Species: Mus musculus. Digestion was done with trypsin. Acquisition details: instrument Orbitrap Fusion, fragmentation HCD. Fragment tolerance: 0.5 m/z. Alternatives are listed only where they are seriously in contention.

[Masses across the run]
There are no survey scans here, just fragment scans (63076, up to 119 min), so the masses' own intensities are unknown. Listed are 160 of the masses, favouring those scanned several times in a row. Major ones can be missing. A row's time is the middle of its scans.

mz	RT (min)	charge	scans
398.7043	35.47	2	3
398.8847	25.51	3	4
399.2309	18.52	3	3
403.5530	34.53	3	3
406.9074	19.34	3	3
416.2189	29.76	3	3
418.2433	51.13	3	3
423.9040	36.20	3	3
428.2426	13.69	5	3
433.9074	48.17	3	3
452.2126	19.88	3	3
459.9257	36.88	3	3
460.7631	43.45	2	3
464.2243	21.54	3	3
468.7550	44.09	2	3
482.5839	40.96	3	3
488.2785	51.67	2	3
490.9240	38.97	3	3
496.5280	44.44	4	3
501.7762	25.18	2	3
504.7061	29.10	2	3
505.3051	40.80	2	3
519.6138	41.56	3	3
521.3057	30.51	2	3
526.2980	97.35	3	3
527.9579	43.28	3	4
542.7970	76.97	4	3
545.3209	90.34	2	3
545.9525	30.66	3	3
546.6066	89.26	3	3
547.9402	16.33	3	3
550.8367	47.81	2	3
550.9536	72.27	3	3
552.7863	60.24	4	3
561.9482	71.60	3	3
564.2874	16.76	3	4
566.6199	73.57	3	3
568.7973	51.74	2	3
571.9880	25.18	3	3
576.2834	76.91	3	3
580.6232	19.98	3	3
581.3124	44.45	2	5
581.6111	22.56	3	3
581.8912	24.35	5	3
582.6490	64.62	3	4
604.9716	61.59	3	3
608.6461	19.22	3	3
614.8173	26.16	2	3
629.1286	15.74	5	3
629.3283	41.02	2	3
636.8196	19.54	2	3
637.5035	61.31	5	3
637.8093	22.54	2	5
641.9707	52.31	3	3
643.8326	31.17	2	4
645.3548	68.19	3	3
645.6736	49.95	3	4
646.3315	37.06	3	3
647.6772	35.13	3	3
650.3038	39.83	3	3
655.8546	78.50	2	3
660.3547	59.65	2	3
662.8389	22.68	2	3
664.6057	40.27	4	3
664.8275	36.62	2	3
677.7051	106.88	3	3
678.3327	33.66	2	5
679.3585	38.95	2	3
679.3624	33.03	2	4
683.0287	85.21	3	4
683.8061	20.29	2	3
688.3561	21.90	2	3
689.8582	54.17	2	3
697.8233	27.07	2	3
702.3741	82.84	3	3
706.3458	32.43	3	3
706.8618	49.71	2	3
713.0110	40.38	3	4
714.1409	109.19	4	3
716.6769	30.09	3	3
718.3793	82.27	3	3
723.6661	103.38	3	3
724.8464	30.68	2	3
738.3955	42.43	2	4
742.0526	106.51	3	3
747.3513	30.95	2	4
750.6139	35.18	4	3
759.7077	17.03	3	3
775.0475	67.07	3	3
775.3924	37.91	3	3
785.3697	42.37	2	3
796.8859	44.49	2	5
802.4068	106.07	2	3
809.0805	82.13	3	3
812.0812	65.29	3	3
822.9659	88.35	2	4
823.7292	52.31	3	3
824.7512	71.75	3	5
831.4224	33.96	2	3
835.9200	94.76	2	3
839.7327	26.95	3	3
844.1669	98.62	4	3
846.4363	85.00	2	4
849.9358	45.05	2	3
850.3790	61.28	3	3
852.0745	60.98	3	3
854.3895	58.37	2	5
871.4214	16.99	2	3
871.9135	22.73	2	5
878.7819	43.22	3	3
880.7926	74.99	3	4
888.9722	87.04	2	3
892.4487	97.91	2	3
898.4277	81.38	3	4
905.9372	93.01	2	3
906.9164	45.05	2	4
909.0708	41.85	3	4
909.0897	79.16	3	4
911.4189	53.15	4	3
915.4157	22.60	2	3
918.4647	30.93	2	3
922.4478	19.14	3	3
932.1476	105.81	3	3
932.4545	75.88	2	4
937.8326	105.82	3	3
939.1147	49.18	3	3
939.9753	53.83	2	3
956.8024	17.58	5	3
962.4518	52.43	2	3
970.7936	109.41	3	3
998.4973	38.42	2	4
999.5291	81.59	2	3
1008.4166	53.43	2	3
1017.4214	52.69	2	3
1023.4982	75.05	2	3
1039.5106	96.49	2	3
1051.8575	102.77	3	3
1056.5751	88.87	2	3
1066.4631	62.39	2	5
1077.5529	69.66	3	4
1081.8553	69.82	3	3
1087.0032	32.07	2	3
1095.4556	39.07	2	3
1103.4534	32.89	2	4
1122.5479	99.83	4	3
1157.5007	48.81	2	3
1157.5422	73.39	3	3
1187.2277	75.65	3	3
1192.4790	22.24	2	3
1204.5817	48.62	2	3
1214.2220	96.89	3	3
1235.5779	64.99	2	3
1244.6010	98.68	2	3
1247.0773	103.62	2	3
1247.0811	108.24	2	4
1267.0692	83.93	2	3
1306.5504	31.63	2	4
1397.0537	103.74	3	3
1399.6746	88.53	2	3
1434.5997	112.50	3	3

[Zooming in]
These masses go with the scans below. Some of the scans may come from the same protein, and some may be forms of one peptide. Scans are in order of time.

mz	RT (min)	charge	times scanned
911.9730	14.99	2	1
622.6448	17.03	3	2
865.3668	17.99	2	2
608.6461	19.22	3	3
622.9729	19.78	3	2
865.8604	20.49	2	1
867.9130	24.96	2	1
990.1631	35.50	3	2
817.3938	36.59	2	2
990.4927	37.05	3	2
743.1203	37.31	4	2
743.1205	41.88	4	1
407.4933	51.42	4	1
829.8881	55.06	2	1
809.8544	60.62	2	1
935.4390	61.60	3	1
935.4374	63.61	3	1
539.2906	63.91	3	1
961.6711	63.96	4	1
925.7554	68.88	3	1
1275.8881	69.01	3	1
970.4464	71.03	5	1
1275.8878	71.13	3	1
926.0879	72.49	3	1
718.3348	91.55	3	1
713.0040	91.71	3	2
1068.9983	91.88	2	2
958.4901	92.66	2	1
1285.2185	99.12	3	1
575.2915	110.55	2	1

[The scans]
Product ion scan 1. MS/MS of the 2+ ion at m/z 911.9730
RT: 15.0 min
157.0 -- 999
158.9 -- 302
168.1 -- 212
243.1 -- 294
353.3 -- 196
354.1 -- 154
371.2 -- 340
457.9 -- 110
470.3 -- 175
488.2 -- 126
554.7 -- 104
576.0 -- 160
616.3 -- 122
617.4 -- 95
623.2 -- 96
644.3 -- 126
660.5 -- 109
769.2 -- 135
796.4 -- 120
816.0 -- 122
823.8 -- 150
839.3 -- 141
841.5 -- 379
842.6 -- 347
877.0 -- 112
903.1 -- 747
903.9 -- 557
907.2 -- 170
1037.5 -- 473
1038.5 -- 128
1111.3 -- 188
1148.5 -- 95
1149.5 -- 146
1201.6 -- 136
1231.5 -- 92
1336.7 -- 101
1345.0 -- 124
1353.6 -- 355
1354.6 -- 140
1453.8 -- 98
Leading candidate: QNQVSTQPVPQEPSRK (0.99)
Peak assignments: 903.1 parent-18(2+) | 1037.5 y9 | 841.5 y7 | 1353.6 y12 | 371.2 b3 | 243.1 b2 | 353.3 b3-18 | 470.3 b4 | 354.1 b3-17 | 1354.6 y12 isotope | 769.2 b7-17 | 1038.5 y9 isotope | 616.3 y5 | 1336.7 b12 | 1148.5 y10-17

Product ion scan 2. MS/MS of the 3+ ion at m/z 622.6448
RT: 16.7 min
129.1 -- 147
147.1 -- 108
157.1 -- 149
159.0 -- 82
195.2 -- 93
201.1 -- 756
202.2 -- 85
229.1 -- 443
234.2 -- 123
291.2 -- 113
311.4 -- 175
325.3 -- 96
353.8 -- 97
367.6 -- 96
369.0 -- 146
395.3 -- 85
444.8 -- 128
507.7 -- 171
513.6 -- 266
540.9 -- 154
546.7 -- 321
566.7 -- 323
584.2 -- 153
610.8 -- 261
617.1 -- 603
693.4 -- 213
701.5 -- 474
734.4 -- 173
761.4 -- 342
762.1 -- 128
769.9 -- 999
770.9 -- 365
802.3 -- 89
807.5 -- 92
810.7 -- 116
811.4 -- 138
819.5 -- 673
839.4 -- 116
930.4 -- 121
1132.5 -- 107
Leading candidate: DLVHRLPGGNNSNNSGSK (0.99)
Peak assignments: 769.9 y15(2+) | 201.1 a2 | 819.5 y16(2+) | 617.1 parent-18(3+) | 701.5 y14(2+) | 229.1 b2 | 566.7 y12(2+) | 546.7 y16(3+) | 693.4 y7 | 311.4 b5(2+) | 734.4 b6 | 129.1 y1-18 | 444.8 b8(2+) | 234.2 y2 | 291.2 y3 | 147.1 y1 | 1132.5 y12 | 367.6 b6(2+) | 807.5 y8

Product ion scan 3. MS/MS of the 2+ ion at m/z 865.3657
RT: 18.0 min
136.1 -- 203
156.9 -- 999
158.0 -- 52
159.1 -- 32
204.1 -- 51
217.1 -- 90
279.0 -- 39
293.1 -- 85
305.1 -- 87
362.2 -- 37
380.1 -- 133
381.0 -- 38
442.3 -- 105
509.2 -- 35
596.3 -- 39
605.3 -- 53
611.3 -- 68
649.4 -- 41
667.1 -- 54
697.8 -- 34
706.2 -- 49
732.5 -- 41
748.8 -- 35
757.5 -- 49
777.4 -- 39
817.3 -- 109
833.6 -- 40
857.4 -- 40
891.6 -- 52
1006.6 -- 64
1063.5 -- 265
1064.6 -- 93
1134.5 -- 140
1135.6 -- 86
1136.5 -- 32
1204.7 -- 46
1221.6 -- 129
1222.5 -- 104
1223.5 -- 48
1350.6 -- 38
Leading candidate: TDYESAGDNATYHGTK (0.99)
Peak assignments: 1063.5 y10 | 136.1 imm. Y | 1134.5 y11 | 380.1 b3 | 1221.6 y12 | 442.3 y4 | 1222.5 y12 isotope | 1064.6 y10 isotope | 217.1 b2 | 305.1 y3 | 1135.6 y11 isotope | 611.3 y12(2+) | 1006.6 y9 | 605.3 y5 | 706.2 b7-18 | 757.5 y14(2+) | 649.4 b6-18 | 777.4 y7 | 596.3 b5 | 381.0 b3 isotope | 1350.6 y13 | 362.2 b3-18 | 509.2 b4

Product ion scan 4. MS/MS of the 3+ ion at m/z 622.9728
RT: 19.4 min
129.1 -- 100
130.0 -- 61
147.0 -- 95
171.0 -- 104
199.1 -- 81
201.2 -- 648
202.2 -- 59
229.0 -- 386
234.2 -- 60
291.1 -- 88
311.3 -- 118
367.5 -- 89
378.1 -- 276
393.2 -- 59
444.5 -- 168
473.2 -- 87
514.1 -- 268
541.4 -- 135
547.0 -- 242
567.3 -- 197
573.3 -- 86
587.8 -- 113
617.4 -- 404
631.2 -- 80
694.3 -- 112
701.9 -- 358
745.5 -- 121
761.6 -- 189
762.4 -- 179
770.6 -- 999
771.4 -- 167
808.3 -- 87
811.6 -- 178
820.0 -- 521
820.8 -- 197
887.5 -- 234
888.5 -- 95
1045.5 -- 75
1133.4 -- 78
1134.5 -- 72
Leading candidate: DLVHRLPGGNNSNN[Deamidated]SGSK (0.45); else DLVHRLPGGNN[Deamidated]SNNSGSK (0.30); else DLVHRLPGGNNSN[Deamidated]NSGSK (0.15); else DLVHRLPGGN[Deamidated]NSNNSGSK (0.05)
Localization is not certain.
Peak assignments, taking the likeliest candidate: 770.6 y15(2+) | 201.2 a2 | 820.0 y16(2+) | 229.0 b2 | 701.9 y14(2+) | 378.1 y4 | 514.1 y15(3+) | 547.0 y16(3+) | 567.3 y12(2+) | 745.5 b14(2+) | 311.3 b5(2+) | 587.8 b11(2+) | 694.3 y7 | 129.1 y1-18 | 147.0 y1 | 367.5 b6(2+) | 291.1 y3 | 473.2 b9(2+) | 808.3 y8 | 631.2 b12(2+) | 1133.4 y12 | 234.2 y2

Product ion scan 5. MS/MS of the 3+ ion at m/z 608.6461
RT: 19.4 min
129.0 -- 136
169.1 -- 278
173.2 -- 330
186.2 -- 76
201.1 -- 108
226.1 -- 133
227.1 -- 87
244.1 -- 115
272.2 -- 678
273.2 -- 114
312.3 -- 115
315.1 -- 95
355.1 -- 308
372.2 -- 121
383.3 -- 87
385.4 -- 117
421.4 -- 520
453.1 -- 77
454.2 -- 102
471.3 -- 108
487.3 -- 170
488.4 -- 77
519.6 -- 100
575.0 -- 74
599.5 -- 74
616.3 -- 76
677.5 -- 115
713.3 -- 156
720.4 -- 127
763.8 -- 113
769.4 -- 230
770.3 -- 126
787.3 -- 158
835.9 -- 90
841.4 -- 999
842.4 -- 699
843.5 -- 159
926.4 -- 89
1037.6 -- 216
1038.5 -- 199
Against scan 1, this peptide measures about 0.99 Da heavier. Recurring here: that scan's y5, y7 and y9.
Leading candidate: QN[Deamidated]QVSTQPVPQEPSRK (0.70); else Q[Deamidated]NQVSTQPVPQEPSRK (0.10); else QNQ[Deamidated]VSTQPVPQEPSRK (0.05)
Localization is not certain.
Peak assignments, taking the likeliest candidate: 841.4 y7 | 842.4 y7 isotope | 421.4 y7(2+) | 355.1 b3-17 | 769.4 b7-18 | 1037.6 y9 | 487.3 y4 | 787.3 b7 | 129.0 y1-18 | 226.1 b2-18 | 372.2 b3 | 677.5 y12(2+) | 244.1 b2 | 471.3 b4 | 454.2 b4-17 | 519.6 y9(2+) | 453.1 b4-18 | 616.3 y5 | 575.0 y10-17(2+)

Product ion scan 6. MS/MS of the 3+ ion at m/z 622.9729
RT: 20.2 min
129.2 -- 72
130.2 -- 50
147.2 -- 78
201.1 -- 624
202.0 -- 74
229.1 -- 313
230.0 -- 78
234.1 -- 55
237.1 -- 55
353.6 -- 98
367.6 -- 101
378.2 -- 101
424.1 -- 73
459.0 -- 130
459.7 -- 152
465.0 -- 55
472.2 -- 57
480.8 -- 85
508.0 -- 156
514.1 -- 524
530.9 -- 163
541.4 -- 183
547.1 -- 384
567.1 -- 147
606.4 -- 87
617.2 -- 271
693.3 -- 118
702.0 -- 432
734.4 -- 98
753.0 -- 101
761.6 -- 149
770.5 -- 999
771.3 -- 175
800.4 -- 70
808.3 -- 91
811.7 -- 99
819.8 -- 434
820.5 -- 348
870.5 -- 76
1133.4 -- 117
Against scan 2, the neutral mass is about 0.98 Da heavier. Shared peaks include scan 2's b6, b6(2+), y1, y2, y7, y12(2+), y16(2+) and y16(3+).
Leading candidate: DLVHRLPGGN[Deamidated]NSNNSGSK (0.60); else DLVHRLPGGNN[Deamidated]SNNSGSK (0.30)
Localization is not certain.
Peak assignments, taking the likeliest candidate: 770.5 y15(2+) | 201.1 a2 | 514.1 y15(3+) | 819.8 y16(2+) | 702.0 y14(2+) | 547.1 y16(3+) | 229.1 b2 | 617.2 parent-18(3+) | 530.9 b10(2+) | 761.6 y15-18(2+) | 567.1 y12(2+) | 693.3 y7 | 1133.4 y12 | 367.6 b6(2+) | 378.2 y4 | 734.4 b6 | 808.3 b16-18(2+) | 606.4 y6 | 147.2 y1 | 870.5 b8-18 | 129.2 y1-18 | 234.1 y2

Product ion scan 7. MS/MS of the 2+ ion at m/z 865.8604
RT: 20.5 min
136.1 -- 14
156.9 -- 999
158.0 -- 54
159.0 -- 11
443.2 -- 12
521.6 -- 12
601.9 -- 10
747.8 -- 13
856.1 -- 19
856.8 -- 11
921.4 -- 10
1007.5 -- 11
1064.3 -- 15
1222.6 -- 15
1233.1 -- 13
Leading candidate: TDYESAGDN[Deamidated]ATYHGTK (0.25)
Peak assignments: 136.1 imm. Y

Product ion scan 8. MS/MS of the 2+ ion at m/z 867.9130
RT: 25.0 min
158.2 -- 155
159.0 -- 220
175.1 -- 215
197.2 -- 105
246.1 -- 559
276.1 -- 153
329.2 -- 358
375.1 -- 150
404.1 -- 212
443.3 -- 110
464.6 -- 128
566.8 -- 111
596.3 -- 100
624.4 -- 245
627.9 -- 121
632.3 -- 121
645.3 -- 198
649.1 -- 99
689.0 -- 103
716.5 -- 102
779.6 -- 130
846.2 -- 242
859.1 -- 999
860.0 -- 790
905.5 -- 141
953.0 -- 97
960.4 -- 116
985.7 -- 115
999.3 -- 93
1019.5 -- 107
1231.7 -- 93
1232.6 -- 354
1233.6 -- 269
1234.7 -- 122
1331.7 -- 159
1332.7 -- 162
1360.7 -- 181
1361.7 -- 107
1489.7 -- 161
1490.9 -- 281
Leading candidate: NATGCLRNVSSAGEEAR (0.99)
Peak assignments: 859.1 parent-18(2+) | 246.1 y2 | 175.1 y1 | 645.3 y12(2+) | 1360.7 b14 | 1489.7 b15 | 158.2 a2 or y1-17 | 375.1 y3 | 905.5 y9 | 632.3 y6 | 1019.5 y10 | 1361.7 b14 isotope | 1231.7 b13

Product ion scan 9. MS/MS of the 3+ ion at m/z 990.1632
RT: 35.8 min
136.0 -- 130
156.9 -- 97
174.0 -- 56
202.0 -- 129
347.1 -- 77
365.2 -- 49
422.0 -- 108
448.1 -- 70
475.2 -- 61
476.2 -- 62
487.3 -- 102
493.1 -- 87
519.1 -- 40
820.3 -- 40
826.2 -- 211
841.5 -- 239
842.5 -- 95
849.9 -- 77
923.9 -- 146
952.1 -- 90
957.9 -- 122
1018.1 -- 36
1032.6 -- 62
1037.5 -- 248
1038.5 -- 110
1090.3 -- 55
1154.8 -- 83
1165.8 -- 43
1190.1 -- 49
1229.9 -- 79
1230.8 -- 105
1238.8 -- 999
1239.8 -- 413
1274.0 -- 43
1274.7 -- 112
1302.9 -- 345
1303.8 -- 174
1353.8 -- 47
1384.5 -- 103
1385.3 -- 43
Compared with scan 1, this peptide measures about 1145.54 Da heavier. Shared peaks include that scan's y7, y9 and y12.
Leading candidate: NSYGAPAEDIKQNQVSTQPVPQEPSRK (0.99)
Peak assignments: 1238.8 y22(2+) | 1302.9 y24(2+) | 1037.5 y9 | 841.5 y7 | 826.2 y22(3+) | 136.0 imm. Y | 202.0 b2 | 957.9 b18-17(2+) or b18-18(2+) | 1038.5 y9 isotope | 422.0 b4 | 1384.5 y25(2+) | 487.3 y4 | 842.5 y7 isotope | 952.1 y26(3+) | 493.1 b5 | 1154.8 y20(2+) | 347.1 b3-18 | 849.9 y23(3+) | 1032.6 y18(2+) | 476.2 b5-17 | 475.2 b5-18 | 174.0 a2 | 1090.3 y19(2+) | 1190.1 y21(2+) | 365.2 b3 | 1353.8 y12 | 1165.8 y10 | 1274.0 y23(2+) | 519.1 y9(2+)

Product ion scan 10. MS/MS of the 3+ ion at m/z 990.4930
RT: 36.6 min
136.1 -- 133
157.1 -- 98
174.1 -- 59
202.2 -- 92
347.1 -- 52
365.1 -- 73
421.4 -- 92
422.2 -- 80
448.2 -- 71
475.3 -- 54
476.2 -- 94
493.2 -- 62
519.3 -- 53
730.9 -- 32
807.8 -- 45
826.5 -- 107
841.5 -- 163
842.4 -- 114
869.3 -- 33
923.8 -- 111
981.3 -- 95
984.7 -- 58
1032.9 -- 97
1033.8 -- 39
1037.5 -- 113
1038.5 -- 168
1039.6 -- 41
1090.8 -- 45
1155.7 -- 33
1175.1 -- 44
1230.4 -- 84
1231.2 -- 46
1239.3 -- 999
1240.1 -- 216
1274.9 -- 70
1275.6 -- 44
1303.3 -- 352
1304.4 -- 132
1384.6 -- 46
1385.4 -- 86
Leading candidate: NSYGAPAEDIKQ[Deamidated]NQVSTQPVPQEPSRK (0.15); else NSYGAPAEDIKQN[Deamidated]QVSTQPVPQEPSRK (0.10); else NSYGAPAEDIKQNQVSTQ[Deamidated]PVPQEPSRK (0.05); else NSYGAPAEDIKQNQ[Deamidated]VSTQPVPQEPSRK (0.05)
Localization is not certain.
Peak assignments, taking the likeliest candidate: 1239.3 y22(2+) | 1303.3 y24(2+) | 841.5 y7 | 136.1 imm. Y | 842.4 y7 isotope | 1037.5 y9 | 923.8 y25(3+) | 826.5 y22(3+) | 1032.9 y18(2+) | 476.2 b5-17 | 202.2 b2 | 421.4 y7(2+) | 1230.4 y22-18(2+) | 365.1 b3 | 1274.9 y23(2+) | 493.2 b5 | 174.1 a2 | 984.7 parent-18(3+) | 475.3 b5-18 | 519.3 y9(2+) | 347.1 b3-18 | 1384.6 y25(2+) | 1090.8 y19(2+) | 1275.6 b12 | 869.3 y24(3+)

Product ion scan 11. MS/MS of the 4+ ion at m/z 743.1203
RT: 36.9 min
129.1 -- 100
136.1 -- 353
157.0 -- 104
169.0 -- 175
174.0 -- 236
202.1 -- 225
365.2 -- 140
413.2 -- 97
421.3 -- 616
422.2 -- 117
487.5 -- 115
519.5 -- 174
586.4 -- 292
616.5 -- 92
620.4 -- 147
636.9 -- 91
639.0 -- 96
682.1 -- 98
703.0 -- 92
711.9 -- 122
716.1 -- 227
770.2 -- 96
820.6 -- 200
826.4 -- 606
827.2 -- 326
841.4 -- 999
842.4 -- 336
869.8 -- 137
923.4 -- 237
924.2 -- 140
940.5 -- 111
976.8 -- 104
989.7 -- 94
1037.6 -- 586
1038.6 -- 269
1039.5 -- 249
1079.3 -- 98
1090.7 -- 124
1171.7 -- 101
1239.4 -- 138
Leading candidate: NSYGAPAEDIKQN[Deamidated]QVSTQPVPQEPSRK (0.35); else NSYGAPAEDIKQNQ[Deamidated]VSTQPVPQEPSRK (0.20); else NSYGAPAEDIKQ[Deamidated]NQVSTQPVPQEPSRK (0.15); else NSYGAPAEDIKQNQVSTQ[Deamidated]PVPQEPSRK (0.15)
Localization is not certain.
Peak assignments, taking the likeliest candidate: 841.4 y7 | 421.3 y7(2+) | 826.4 y22(3+) | 1037.6 y9 | 136.1 imm. Y | 842.4 y7 isotope | 1038.6 y9 isotope | 174.0 a2 | 202.1 b2 | 519.5 y9(2+) | 365.2 b3 | 1239.4 y22(2+) | 1090.7 y19(2+) | 487.5 y4 | 940.5 y8 | 976.8 y17(2+) | 129.1 y1-18 | 616.5 y5

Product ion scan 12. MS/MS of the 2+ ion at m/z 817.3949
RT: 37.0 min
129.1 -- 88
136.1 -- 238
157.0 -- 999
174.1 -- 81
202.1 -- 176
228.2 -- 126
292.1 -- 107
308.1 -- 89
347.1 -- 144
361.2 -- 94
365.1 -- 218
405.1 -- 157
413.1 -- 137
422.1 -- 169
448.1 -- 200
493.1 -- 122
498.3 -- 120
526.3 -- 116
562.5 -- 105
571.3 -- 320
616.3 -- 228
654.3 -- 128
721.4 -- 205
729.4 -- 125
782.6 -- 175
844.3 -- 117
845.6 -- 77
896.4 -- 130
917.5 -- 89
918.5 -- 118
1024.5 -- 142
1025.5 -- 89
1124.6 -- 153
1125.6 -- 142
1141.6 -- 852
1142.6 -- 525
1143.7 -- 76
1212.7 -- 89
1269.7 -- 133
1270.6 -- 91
Compared with scan 9, this peptide measures about 1334.69 Da lighter. The peaks in common include that scan's b2, b3, b4 and b5. Moved by the same mass, divided by the ion's charge: that scan's y22(2+) to 571.3 (y10(2+) here).
Leading candidate: NSYGAPAEDIKQNQV (0.99)
Peak assignments: 1141.6 y10 | 1142.6 y10 isotope | 571.3 y10(2+) | 136.1 imm. Y | 616.3 y5 | 365.1 b3 | 202.1 b2 | 422.1 b4 | 405.1 b4-17 | 1124.6 y10-17 | 347.1 b3-18 | 1269.7 y12 | 228.2 y2-18 | 729.4 y6 | 493.1 b5 | 562.5 y10-18(2+) | 1270.6 y12 isotope | 1212.7 y11 | 174.1 a2

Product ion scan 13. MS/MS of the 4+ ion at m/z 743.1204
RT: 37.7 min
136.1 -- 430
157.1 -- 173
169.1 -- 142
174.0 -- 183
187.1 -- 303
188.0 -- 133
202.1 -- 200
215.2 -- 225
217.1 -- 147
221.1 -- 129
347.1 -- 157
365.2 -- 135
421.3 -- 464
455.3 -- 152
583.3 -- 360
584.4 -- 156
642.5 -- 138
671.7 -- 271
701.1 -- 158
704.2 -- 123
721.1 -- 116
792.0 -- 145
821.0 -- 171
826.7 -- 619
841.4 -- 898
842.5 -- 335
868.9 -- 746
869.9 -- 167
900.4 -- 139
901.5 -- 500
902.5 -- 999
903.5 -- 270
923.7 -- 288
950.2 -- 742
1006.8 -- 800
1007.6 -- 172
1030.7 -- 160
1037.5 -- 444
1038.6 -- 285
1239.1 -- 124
Leading candidate: NSYGAPAEDIKQN[Deamidated]QVSTQPVPQEPSRK (0.25); else NSYGAPAEDIKQNQ[Deamidated]VSTQPVPQEPSRK (0.15); else NSYGAPAEDIKQ[Deamidated]NQVSTQPVPQEPSRK (0.10)
Localization is not certain.
Peak assignments, taking the likeliest candidate: 841.4 y7 | 1006.8 b19-18(2+) | 826.7 y22(3+) | 421.3 y7(2+) | 1037.5 y9 | 136.1 imm. Y | 583.3 y10(2+) | 842.5 y7 isotope | 923.7 y25(3+) | 1038.6 y9 isotope | 202.1 b2 | 174.0 a2 | 347.1 b3-18 | 365.2 b3 | 1239.1 y22(2+)

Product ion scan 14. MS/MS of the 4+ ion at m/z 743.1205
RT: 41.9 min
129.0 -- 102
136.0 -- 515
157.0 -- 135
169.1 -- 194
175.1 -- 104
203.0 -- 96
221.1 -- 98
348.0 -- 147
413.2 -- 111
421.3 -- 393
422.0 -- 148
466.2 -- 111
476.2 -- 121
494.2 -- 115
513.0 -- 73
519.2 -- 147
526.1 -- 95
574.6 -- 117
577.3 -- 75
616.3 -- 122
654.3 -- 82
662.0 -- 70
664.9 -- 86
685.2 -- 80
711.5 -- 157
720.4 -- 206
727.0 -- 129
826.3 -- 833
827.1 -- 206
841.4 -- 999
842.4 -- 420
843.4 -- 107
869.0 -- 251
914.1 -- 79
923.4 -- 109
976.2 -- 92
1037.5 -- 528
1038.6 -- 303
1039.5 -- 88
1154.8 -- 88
Against scan 9, the neutral mass is about 0.99 Da heavier. Recurring here: that scan's y7, y9, y9(2+), y20(2+) and y22(3+).
Leading candidate: N[Deamidated]SYGAPAEDIKQNQVSTQPVPQEPSRK (0.85)
Peak assignments: 841.4 y7 | 826.3 y22(3+) | 1037.5 y9 | 136.0 imm. Y | 842.4 y7 isotope | 421.3 y7(2+) | 1038.6 y9 isotope | 869.0 y24(3+) | 519.2 y9(2+) | 348.0 b3-18 | 727.0 y13(2+) | 616.3 y5 | 476.2 b5-18 | 494.2 b5 | 466.2 a5 | 923.4 y25(3+) or y8-17 | 175.1 a2 | 129.0 y1-18 | 203.0 b2 | 976.2 y17(2+) | 1154.8 y20(2+) | 662.0 b7

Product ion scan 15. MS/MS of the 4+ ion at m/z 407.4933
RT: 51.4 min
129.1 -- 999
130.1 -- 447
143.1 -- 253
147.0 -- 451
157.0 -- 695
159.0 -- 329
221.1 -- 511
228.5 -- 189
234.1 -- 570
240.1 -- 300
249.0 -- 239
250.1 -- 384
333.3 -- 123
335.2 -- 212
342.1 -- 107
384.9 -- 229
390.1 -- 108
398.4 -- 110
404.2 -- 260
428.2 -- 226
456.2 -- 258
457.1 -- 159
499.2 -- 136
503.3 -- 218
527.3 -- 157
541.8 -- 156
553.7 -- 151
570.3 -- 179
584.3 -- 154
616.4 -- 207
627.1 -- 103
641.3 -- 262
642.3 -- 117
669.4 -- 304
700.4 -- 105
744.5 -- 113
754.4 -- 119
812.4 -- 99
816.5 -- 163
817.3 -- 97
Leading candidate: ALRDAGGIEKLVGISK (0.99)
Peak assignments: 129.1 y1-18 | 157.0 a2 | 234.1 y2 | 147.0 y1 | 641.3 b7 | 404.2 y4 | 456.2 b4 | 503.3 y5 | 616.4 y6 | 228.5 b4(2+) | 527.3 b5 | 584.3 b6 | 553.7 b11-18(2+) | 499.2 a5 | 754.4 b8 | 642.3 b7 isotope | 744.5 y7

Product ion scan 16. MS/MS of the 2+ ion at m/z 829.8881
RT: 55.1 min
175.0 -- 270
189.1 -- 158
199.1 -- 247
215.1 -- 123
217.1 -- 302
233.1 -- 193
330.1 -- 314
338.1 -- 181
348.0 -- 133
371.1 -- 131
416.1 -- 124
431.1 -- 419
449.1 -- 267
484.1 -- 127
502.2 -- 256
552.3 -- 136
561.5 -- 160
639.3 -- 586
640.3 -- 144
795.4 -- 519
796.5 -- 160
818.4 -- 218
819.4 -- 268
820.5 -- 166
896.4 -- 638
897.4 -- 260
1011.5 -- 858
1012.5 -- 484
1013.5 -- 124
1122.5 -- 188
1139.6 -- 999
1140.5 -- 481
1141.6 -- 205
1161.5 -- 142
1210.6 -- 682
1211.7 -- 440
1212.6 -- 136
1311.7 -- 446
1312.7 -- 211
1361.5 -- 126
Leading candidate: DTMTAQN[Deamidated]TGVSTLYR (0.95)
Peak assignments: 1139.6 y10 | 1011.5 y9 | 1210.6 y11 | 896.4 y8 | 639.3 y5 | 795.4 y7 | 1012.5 y9 isotope | 1140.5 y10 isotope | 1311.7 y12 | 1211.7 y11 isotope | 431.1 b4-18 | 330.1 b3-18 | 217.1 b2 | 175.0 y1 | 449.1 b4 | 897.4 y8 isotope | 502.2 b5-18 | 199.1 b2-18 | 1312.7 y12 isotope | 1122.5 y10-17 | 338.1 y2 | 796.5 y7 isotope | 189.1 a2 | 640.3 y5 isotope | 552.3 y4 | 348.0 b3

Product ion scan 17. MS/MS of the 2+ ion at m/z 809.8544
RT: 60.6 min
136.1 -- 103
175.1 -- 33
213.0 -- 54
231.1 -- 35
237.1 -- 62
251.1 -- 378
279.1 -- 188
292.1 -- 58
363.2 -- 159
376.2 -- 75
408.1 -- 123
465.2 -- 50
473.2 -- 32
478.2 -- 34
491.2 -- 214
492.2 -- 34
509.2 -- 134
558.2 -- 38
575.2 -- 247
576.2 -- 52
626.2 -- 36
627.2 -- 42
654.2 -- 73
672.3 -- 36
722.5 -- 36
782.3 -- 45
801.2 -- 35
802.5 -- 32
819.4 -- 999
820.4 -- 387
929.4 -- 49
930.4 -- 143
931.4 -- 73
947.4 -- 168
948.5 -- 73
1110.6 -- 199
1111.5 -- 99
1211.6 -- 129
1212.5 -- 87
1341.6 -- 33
Leading candidate: DYETYQPFPN[Deamidated]STR (0.98)
Peak assignments: 819.4 y7 | 820.4 y7 isotope | 251.1 a2 | 575.2 y5 | 491.2 b4-18 | 1110.6 y9 | 279.1 b2 | 947.4 y8 | 363.2 y3 | 930.4 y8-17 | 509.2 b4 | 1211.6 y10 | 408.1 b3 | 136.1 imm. Y | 1111.5 y9 isotope | 1212.5 y10 isotope | 948.5 y8 isotope | 654.2 b5-18 | 931.4 y8-17 isotope | 576.2 y5 isotope | 465.2 y8-18(2+) | 929.4 y8-18 | 782.3 b6-18 | 558.2 y5-17 | 672.3 b5 | 722.5 y6 | 478.2 y4 | 175.1 y1

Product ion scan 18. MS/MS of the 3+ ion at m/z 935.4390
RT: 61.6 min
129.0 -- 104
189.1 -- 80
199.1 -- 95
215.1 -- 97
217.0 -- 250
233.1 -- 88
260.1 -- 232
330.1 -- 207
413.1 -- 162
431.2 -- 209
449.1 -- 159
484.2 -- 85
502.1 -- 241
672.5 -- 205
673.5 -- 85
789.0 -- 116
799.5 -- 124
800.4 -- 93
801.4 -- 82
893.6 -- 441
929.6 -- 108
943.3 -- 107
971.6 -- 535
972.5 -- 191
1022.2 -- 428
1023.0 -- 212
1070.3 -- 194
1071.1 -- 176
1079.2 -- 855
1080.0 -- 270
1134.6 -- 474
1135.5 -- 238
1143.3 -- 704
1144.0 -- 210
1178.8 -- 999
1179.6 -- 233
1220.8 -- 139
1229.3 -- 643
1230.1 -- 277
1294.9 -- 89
Leading candidate: DTMTAQNTGVSTLYRN[Deamidated]SYGAPAEDIK (0.85)
Peak assignments: 1178.8 y22(2+) | 1079.2 y20(2+) | 1143.3 y21(2+) | 1229.3 y23(2+) | 971.6 y18(2+) | 893.6 y16(2+) | 1022.2 y19(2+) | 217.0 b2 | 502.1 b5-18 | 260.1 y2 | 431.2 b4-18 | 330.1 b3-18 | 672.5 y6 | 449.1 b4 | 799.5 y14(2+) | 929.6 parent-18(3+) | 943.3 y17(2+) | 129.0 y1-18 | 199.1 b2-18 | 1294.9 y24(2+) | 673.5 y6 isotope | 189.1 a2

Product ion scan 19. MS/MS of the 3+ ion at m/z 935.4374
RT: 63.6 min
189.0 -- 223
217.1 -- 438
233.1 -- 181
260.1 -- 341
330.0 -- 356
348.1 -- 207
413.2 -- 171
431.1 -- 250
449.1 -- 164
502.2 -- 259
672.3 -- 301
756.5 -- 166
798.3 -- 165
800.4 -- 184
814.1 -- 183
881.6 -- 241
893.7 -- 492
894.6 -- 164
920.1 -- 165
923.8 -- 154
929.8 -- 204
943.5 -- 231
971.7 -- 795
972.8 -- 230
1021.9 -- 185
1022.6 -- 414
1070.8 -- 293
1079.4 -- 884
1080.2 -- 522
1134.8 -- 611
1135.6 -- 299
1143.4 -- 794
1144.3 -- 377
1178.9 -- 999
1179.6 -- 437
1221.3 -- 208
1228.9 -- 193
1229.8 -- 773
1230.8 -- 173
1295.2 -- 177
The same precursor as scan 18, but 2 min later. The peaks in common include scan 18's y6, y16(2+), y18(2+), y19(2+), y20(2+), y21(2+), y22(2+) and y23(2+).
Leading candidate: DTMTAQNTGVSTLYRN[Deamidated]SYGAPAEDIK (0.80)
Peak assignments: 1178.9 y22(2+) | 1079.4 y20(2+) | 971.7 y18(2+) | 1143.4 y21(2+) | 893.7 y16(2+) | 217.1 b2 | 330.0 b3-18 | 260.1 y2 | 672.3 y6 | 502.2 b5-18 | 431.1 b4-18 | 189.0 a2 | 348.1 b3 | 929.8 parent-18(3+) | 1228.9 y23(2+) | 1021.9 y19(2+) | 800.4 y8 | 449.1 b4

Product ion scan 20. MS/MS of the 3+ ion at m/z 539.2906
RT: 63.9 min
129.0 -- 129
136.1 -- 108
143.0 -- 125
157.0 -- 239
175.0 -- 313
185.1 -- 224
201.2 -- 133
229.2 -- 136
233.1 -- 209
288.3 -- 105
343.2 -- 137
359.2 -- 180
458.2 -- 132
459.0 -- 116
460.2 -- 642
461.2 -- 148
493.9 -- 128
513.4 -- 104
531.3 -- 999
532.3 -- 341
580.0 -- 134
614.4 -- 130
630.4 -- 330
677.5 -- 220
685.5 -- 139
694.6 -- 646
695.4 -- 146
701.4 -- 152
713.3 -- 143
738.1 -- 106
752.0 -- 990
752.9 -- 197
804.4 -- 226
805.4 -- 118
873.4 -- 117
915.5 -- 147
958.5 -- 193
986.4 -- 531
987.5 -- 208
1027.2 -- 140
Leading candidate: IDNDRVVCAVATALR (0.99)
Peak assignments: 531.3 y5 | 752.0 y14(2+) | 694.6 y13(2+) | 460.2 y4 | 986.4 b9 | 532.3 y5 isotope | 630.4 y6 | 175.0 y1 | 157.0 y1-18 | 804.4 y8 | 987.5 b9 isotope | 359.2 y3 | 701.4 y7 | 461.2 y4 isotope | 915.5 b8 | 713.3 b6 | 343.2 b3 | 229.2 b2 | 580.0 y11(2+) | 201.2 a2 | 458.2 b4 | 493.9 b9(2+) | 805.4 y8 isotope | 288.3 y2

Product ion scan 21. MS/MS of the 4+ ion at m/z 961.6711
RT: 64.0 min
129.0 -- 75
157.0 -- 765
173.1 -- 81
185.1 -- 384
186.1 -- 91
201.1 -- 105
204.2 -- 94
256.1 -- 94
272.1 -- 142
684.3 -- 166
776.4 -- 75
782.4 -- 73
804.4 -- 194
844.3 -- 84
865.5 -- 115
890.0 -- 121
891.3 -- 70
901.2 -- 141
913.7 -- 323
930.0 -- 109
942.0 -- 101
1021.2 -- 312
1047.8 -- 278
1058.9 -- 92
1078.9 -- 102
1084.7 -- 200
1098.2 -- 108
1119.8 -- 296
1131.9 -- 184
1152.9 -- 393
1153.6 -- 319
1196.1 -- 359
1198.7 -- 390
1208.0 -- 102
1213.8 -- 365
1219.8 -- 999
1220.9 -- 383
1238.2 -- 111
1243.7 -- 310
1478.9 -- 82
Leading candidate: LAAETSQGQHM[Oxidation]GTDELDGLLCGETNGKDTESSGCWGK isolated at M+2 (0.85)
Peak assignments: 1219.8 y35(3+) | 157.0 a2 | 185.1 b2 | 1213.8 b35(3+) | 1196.1 y34(3+) | 1153.6 y33(3+) or b11-17 | 1021.2 y20(2+) | 1243.7 y36(3+) | 1119.8 y32(3+) | 1047.8 y30(3+) | 684.3 b7-17 | 901.2 b17(2+) | 1098.2 b32(3+) | 1078.9 y21(2+) | 256.1 b3 | 204.2 y2 | 1478.9 y28(2+) | 129.0 y1-18 | 891.3 y26(3+)

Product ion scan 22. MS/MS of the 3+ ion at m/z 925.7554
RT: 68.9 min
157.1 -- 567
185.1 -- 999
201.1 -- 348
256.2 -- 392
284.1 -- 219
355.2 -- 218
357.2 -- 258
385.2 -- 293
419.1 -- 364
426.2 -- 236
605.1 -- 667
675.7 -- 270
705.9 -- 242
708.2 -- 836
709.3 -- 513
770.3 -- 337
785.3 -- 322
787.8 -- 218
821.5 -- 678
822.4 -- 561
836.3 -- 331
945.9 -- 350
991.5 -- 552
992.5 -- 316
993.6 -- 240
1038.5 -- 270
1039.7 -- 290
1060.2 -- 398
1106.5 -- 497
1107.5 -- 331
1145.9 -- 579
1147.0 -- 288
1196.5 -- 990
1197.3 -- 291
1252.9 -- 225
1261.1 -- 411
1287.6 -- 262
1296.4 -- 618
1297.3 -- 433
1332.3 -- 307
Leading candidate: LAAETSQGQHMGTDELDGLLCGETNGK (0.90)
Peak assignments: 185.1 b2 | 1196.5 y23(2+) | 708.2 y7 | 821.5 y8 | 605.1 y6 | 1296.4 y25(2+) | 1145.9 y22(2+) | 157.1 a2 | 991.5 y10 | 1106.5 y11 | 256.2 b3 | 419.1 y4 | 1107.5 y11 isotope | 992.5 y10 isotope | 385.2 b4 | 357.2 a4

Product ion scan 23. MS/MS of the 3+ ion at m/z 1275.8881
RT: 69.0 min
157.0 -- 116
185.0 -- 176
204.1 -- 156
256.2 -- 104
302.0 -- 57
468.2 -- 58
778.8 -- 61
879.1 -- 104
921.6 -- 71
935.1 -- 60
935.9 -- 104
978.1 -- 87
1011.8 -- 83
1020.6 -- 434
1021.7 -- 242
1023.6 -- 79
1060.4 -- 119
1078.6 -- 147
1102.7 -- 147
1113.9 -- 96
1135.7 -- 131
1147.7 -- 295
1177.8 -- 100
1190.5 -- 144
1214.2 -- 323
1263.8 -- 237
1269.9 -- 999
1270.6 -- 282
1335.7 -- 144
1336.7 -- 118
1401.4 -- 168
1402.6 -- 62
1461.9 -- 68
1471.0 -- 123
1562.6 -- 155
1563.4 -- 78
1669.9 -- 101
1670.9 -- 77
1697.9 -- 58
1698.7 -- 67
Leading candidate: LAAETSQGQHMGTDELDGLLCGETNGKDTESSGCWGK (0.90)
Peak assignments: 1269.9 parent-18(3+) | 185.0 b2 | 204.1 y2 | 1135.7 y22(2+) | 1471.0 y28(2+) | 157.0 a2 | 256.2 b3 | 1669.9 b16 | 978.1 b19(2+) | 921.6 b18(2+) | 778.8 b15(2+) | 935.1 y27(3+) | 468.2 b5-18

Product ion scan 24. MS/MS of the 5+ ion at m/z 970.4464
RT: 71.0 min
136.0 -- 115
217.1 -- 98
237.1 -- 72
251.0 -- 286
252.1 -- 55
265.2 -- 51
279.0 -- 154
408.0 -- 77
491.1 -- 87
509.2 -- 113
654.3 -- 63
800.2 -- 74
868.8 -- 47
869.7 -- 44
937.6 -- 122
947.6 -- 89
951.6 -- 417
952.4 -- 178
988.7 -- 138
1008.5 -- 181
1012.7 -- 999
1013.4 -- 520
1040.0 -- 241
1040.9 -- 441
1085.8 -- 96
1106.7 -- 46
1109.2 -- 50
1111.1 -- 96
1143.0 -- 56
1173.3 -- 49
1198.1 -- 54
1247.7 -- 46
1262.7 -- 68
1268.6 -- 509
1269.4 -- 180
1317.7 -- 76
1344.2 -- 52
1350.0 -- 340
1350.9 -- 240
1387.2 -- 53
Leading candidate: DYETYQPFPNSTRNYDESFFEDQVHHRPPASEYTMHLGLK isolated at M+2 (0.85)
Peak assignments: 1268.6 y32(3+) | 1350.0 b33(3+) or y34(3+) | 251.0 a2 | 952.4 y24(3+) | 279.0 b2 | 937.6 y16(2+) | 136.0 imm. Y | 509.2 b4 | 491.1 b4-18 | 408.0 b3 | 800.2 b6 | 654.3 b5-18 | 1198.1 y30(3+) | 1173.3 y20(2+) | 868.8 y15(2+)

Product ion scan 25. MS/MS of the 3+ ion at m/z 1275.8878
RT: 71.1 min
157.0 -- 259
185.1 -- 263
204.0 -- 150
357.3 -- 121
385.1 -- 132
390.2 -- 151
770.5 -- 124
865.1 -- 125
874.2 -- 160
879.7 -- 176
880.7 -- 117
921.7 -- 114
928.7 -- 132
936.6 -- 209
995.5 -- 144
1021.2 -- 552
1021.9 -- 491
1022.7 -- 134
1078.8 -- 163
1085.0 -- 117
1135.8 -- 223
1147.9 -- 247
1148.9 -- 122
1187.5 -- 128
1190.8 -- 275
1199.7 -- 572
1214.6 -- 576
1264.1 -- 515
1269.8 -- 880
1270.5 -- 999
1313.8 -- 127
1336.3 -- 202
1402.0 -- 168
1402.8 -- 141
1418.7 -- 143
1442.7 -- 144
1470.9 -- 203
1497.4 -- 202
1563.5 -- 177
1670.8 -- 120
Same precursor as scan 23, but 2 min later. The peaks in common include scan 23's b2, b18(2+), y2, y22(2+) and y28(2+).
Leading candidate: LAAETSQGQHMGTDELDGLLCGETNGKDTESSGCWGK (0.90)
Peak assignments: 1269.8 parent-18(3+) | 1214.6 y35(3+) | 1199.7 y23(2+) | 1021.2 y20(2+) | 1190.8 y34(3+) or y23-18(2+) | 185.1 b2 | 157.0 a2 | 1147.9 y33(3+) | 1135.8 y22(2+) | 936.6 y18(2+) | 1470.9 y28(2+) | 1563.5 y30(2+) | 1402.0 y27(2+) | 1078.8 y21(2+) | 390.2 y3 | 204.0 y2 | 995.5 a10 | 385.1 b4 | 1670.8 y32(2+) | 921.7 b18(2+)

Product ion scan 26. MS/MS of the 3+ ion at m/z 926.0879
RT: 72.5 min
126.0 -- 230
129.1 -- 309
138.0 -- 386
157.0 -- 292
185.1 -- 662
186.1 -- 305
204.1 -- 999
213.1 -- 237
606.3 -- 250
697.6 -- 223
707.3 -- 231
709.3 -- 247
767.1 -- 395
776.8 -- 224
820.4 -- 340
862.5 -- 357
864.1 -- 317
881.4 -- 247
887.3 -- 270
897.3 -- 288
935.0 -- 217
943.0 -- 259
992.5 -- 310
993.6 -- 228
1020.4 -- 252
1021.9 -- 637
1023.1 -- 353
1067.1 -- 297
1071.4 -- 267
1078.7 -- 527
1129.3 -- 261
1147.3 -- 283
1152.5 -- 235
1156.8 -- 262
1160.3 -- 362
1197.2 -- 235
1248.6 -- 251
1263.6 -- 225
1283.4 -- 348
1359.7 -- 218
Leading candidate: LAAETSQGQHMGTDELDGLLCGETN[Deamidated]GK (0.90)
Peak assignments: 204.1 y2 | 185.1 b2 | 992.5 y10 | 129.1 y1-18 | 157.0 a2 | 606.3 y6 | 709.3 y7 | 993.6 y10 isotope

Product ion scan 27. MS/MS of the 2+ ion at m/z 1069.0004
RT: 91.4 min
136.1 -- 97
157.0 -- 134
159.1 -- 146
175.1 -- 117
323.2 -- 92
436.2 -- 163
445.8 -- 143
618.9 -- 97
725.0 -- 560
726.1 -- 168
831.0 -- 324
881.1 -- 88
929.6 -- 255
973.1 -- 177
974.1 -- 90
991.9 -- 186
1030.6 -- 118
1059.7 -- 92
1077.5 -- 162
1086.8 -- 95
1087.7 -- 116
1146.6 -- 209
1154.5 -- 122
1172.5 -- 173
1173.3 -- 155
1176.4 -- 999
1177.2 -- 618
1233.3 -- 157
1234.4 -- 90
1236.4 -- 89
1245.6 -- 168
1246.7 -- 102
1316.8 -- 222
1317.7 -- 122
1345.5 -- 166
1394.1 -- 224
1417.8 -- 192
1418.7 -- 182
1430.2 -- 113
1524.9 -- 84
Leading candidate: AMSDDTVTAVCCTLHEVITK (0.90)
Peak assignments: 1316.8 y12 | 1146.6 y10 | 1417.8 y13 | 1418.7 y13 isotope | 1245.6 y11 | 1317.7 y12 isotope | 175.1 a2 | 1246.7 y11 isotope

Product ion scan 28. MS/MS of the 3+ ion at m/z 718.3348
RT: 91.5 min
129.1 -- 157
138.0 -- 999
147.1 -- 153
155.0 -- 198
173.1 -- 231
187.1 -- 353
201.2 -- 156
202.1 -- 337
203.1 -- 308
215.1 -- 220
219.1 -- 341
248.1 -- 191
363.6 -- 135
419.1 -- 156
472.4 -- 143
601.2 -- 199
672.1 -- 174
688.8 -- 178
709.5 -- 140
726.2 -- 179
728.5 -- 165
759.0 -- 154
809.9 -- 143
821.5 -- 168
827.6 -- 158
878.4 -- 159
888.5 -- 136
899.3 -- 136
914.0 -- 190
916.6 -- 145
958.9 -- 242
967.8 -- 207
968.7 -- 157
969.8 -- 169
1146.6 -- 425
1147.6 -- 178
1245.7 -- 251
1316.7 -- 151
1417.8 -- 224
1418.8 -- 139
Against scan 27, this peptide measures about 16.00 Da heavier. Shared peaks include scan 27's y10, y11, y12 and y13.
Leading candidate: AM[Oxidation]SDDTVTAVCCTLHEVITK (0.99)
Peak assignments: 1146.6 y10 | 219.1 b2 | 202.1 b2-17 or b4-18(2+) | 1245.7 y11 | 1417.8 y13 | 967.8 y18(2+) | 248.1 y2 | 1147.6 y10 isotope | 821.5 y7-18 | 129.1 y1-18 | 201.2 b2-18 | 759.0 y14(2+) | 147.1 y1 | 1316.7 y12 | 809.9 y15(2+) | 709.5 y13(2+) or y6-17 | 1418.8 y13 isotope

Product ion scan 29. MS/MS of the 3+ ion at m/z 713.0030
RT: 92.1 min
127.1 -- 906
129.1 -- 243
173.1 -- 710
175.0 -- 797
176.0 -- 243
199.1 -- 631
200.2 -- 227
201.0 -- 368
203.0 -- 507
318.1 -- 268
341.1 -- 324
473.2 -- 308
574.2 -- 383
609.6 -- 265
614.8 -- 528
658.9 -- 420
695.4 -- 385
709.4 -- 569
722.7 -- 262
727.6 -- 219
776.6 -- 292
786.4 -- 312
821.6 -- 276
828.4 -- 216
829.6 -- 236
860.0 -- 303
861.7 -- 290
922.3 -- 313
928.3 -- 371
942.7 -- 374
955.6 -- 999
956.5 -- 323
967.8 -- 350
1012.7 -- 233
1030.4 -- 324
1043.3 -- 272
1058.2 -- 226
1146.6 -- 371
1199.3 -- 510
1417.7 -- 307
Compared with scan 28, the neutral mass is about 16.00 Da lighter. Shared peaks include scan 28's y10, y13 and y18(2+). Moved by the same mass: scan 28's b2 to 203.0.
Leading candidate: AMSDDTVTAVCCTLHEVITK (0.90)
Peak assignments: 175.0 a2 | 709.4 y13(2+) | 203.0 b2 | 658.9 y12(2+) | 574.2 y10(2+) | 1146.6 y10 | 967.8 y18(2+) | 473.2 y13(3+) | 1417.7 y13 | 821.6 y7-18 or b8 | 1043.3 y9 | 129.1 y1-18

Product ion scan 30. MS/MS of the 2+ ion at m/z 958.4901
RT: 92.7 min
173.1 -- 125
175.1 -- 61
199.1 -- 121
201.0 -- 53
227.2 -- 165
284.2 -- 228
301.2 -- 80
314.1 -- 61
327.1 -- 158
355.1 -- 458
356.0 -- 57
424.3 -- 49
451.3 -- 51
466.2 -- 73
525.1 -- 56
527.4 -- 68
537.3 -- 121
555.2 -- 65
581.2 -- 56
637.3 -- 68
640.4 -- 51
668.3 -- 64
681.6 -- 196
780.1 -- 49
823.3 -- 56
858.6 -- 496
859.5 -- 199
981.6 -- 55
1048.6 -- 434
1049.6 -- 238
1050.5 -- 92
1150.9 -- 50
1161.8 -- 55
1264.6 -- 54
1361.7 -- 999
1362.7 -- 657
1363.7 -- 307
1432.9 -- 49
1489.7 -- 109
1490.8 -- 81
Leading candidate: SLPEGAPCLPQWSVYIR (0.99)
Peak assignments: 1361.7 y11 | 1362.7 y11 isotope | 858.6 y15(2+) | 1048.6 y8 | 1049.6 y8 isotope | 681.6 y11(2+) | 173.1 a2 | 537.3 b6-18 | 1489.7 y13 | 1490.8 y13 isotope | 466.2 b5-18 | 637.3 y5 | 527.4 a6 | 555.2 b6 | 175.1 y1 | 581.2 y9(2+) | 1161.8 y9 | 1264.6 y10 | 201.0 b2 | 451.3 y3 | 1432.9 y12

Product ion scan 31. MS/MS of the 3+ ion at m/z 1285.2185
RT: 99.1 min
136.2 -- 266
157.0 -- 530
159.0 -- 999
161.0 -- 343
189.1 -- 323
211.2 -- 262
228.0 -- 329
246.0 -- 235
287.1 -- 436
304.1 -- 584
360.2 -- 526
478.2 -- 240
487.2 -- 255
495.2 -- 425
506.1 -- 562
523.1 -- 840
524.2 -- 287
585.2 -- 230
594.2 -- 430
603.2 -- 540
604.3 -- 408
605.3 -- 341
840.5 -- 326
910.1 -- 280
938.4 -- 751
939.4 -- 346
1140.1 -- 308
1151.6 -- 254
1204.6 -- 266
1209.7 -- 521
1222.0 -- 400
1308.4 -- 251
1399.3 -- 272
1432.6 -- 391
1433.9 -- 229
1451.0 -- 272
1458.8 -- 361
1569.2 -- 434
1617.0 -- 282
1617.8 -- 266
Leading candidate: STGNYVDFYSAARPYSELNYETSHYPAS[Phospho]PDSWV (0.85)
Peak assignments: 159.0 imm. W | 523.1 b5 | 938.4 y8 | 304.1 y2 | 506.1 y4 | 603.2 y5 | 360.2 b4 | 495.2 a5 | 1432.6 b13 | 1458.8 b25(2+) | 939.4 y8 isotope | 161.0 a2 | 228.0 b3-18 | 189.1 b2 | 524.2 b5 isotope | 136.2 imm. Y | 1151.6 b31-98(3+) | 1308.4 b23(2+) or y11-17 | 246.0 b3 | 585.2 y5-18

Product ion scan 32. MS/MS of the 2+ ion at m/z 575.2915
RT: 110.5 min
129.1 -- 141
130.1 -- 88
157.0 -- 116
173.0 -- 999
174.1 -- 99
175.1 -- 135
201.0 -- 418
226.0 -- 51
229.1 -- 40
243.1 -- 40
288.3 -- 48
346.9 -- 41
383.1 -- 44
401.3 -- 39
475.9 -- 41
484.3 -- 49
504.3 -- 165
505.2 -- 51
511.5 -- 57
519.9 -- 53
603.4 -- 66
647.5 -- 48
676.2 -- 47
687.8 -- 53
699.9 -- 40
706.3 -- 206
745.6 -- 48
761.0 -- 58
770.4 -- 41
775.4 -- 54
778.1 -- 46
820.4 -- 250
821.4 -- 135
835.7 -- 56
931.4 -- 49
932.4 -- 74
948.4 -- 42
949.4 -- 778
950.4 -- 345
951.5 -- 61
Leading candidate: TVENCVCILR (0.99)
Peak assignments: 173.0 a2 | 949.4 y8 | 201.0 b2 | 950.4 y8 isotope | 820.4 y7 | 706.3 y6 | 504.3 y4 | 175.1 y1 | 821.4 y7 isotope | 932.4 y8-17 | 603.4 y5 | 505.2 y4 isotope | 931.4 y8-18 | 288.3 y2 | 401.3 y3

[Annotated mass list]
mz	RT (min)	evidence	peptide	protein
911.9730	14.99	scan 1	QNQVSTQPVPQEPSRK	Ctnnd2
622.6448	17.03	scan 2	DLVHRLPGGNNSNNSGSK	Ctnnd2
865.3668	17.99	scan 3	TDYESAGDNATYHGTK	Ctnnd2 (or a close relative)
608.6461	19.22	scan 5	QN[Deamidated]QVSTQPVPQEPSRK (site uncertain)	Ctnnd2
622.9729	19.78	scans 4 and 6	DLVHRLPGGN[Deamidated]NSNNSGSK (site uncertain)	Ctnnd2
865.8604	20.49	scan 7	TDYESAGDN[Deamidated]ATYHGTK (only a guess)	Ctnnd2 (or a close relative), if the peptide is right
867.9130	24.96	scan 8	NATGCLRNVSSAGEEAR	Ctnnd2
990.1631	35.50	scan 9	NSYGAPAEDIKQNQVSTQPVPQEPSRK	Ctnnd2
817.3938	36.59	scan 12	NSYGAPAEDIKQNQV	Ctnnd2
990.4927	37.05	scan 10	NSYGAPAEDIKQ[Deamidated]NQVSTQPVPQEPSRK (only a guess)	Ctnnd2, if the peptide is right
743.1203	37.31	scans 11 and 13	NSYGAPAEDIKQN[Deamidated]QVSTQPVPQEPSRK (site uncertain)	Ctnnd2
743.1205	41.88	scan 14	N[Deamidated]SYGAPAEDIKQNQVSTQPVPQEPSRK	Ctnnd2
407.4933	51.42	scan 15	ALRDAGGIEKLVGISK	Ctnnd2
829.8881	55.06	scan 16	DTMTAQN[Deamidated]TGVSTLYR	Ctnnd2
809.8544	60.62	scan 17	DYETYQPFPN[Deamidated]STR	Ctnnd2
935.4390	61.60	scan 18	DTMTAQNTGVSTLYRN[Deamidated]SYGAPAEDIK	Ctnnd2
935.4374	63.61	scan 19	DTMTAQNTGVSTLYRN[Deamidated]SYGAPAEDIK (uncertain)	Ctnnd2, if the peptide is right
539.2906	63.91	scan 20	IDNDRVVCAVATALR	Ctnnd2
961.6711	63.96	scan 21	LAAETSQGQHM[Oxidation]GTDELDGLLCGETNGKDTESSGCWGK isolated at M+2	Ctnnd2
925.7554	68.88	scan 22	LAAETSQGQHMGTDELDGLLCGETNGK	Ctnnd2
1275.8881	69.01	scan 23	LAAETSQGQHMGTDELDGLLCGETNGKDTESSGCWGK	Ctnnd2
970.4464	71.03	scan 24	DYETYQPFPNSTRNYDESFFEDQVHHRPPASEYTMHLGLK isolated at M+2	Ctnnd2
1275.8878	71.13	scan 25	LAAETSQGQHMGTDELDGLLCGETNGKDTESSGCWGK	Ctnnd2
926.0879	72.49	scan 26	LAAETSQGQHMGTDELDGLLCGETN[Deamidated]GK	Ctnnd2
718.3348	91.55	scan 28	AM[Oxidation]SDDTVTAVCCTLHEVITK	Ctnnd2
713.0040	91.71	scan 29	AMSDDTVTAVCCTLHEVITK	Ctnnd2
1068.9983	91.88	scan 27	AMSDDTVTAVCCTLHEVITK	Ctnnd2
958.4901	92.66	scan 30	SLPEGAPCLPQWSVYIR	Ctnnd2
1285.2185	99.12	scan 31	STGNYVDFYSAARPYSELNYETSHYPAS[Phospho]PDSWV	Ctnnd2
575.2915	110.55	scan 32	TVENCVCILR	Ctnnd2

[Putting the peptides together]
- Scans 1, 2, 3, 4, 5, 6, 8, 9, 11, 12, 14, 15, 16, 17, 18, 20, 21, 22, 23, 24, 25, 26, 27, 28, 29, 30, 31 and 32: 18 peptides of Catenin delta-2 (Ctnnd2, O35927). These scans cover residues 711-727, 757-766, 772-808, 891-907, 925-939, 958-995, 1002-1017, 1110-1125 and 1133-1247 of its 1247 residues. 1 of the peptides could also come from a close relative. Scans 7, 10, 13 and 19 may belong here too.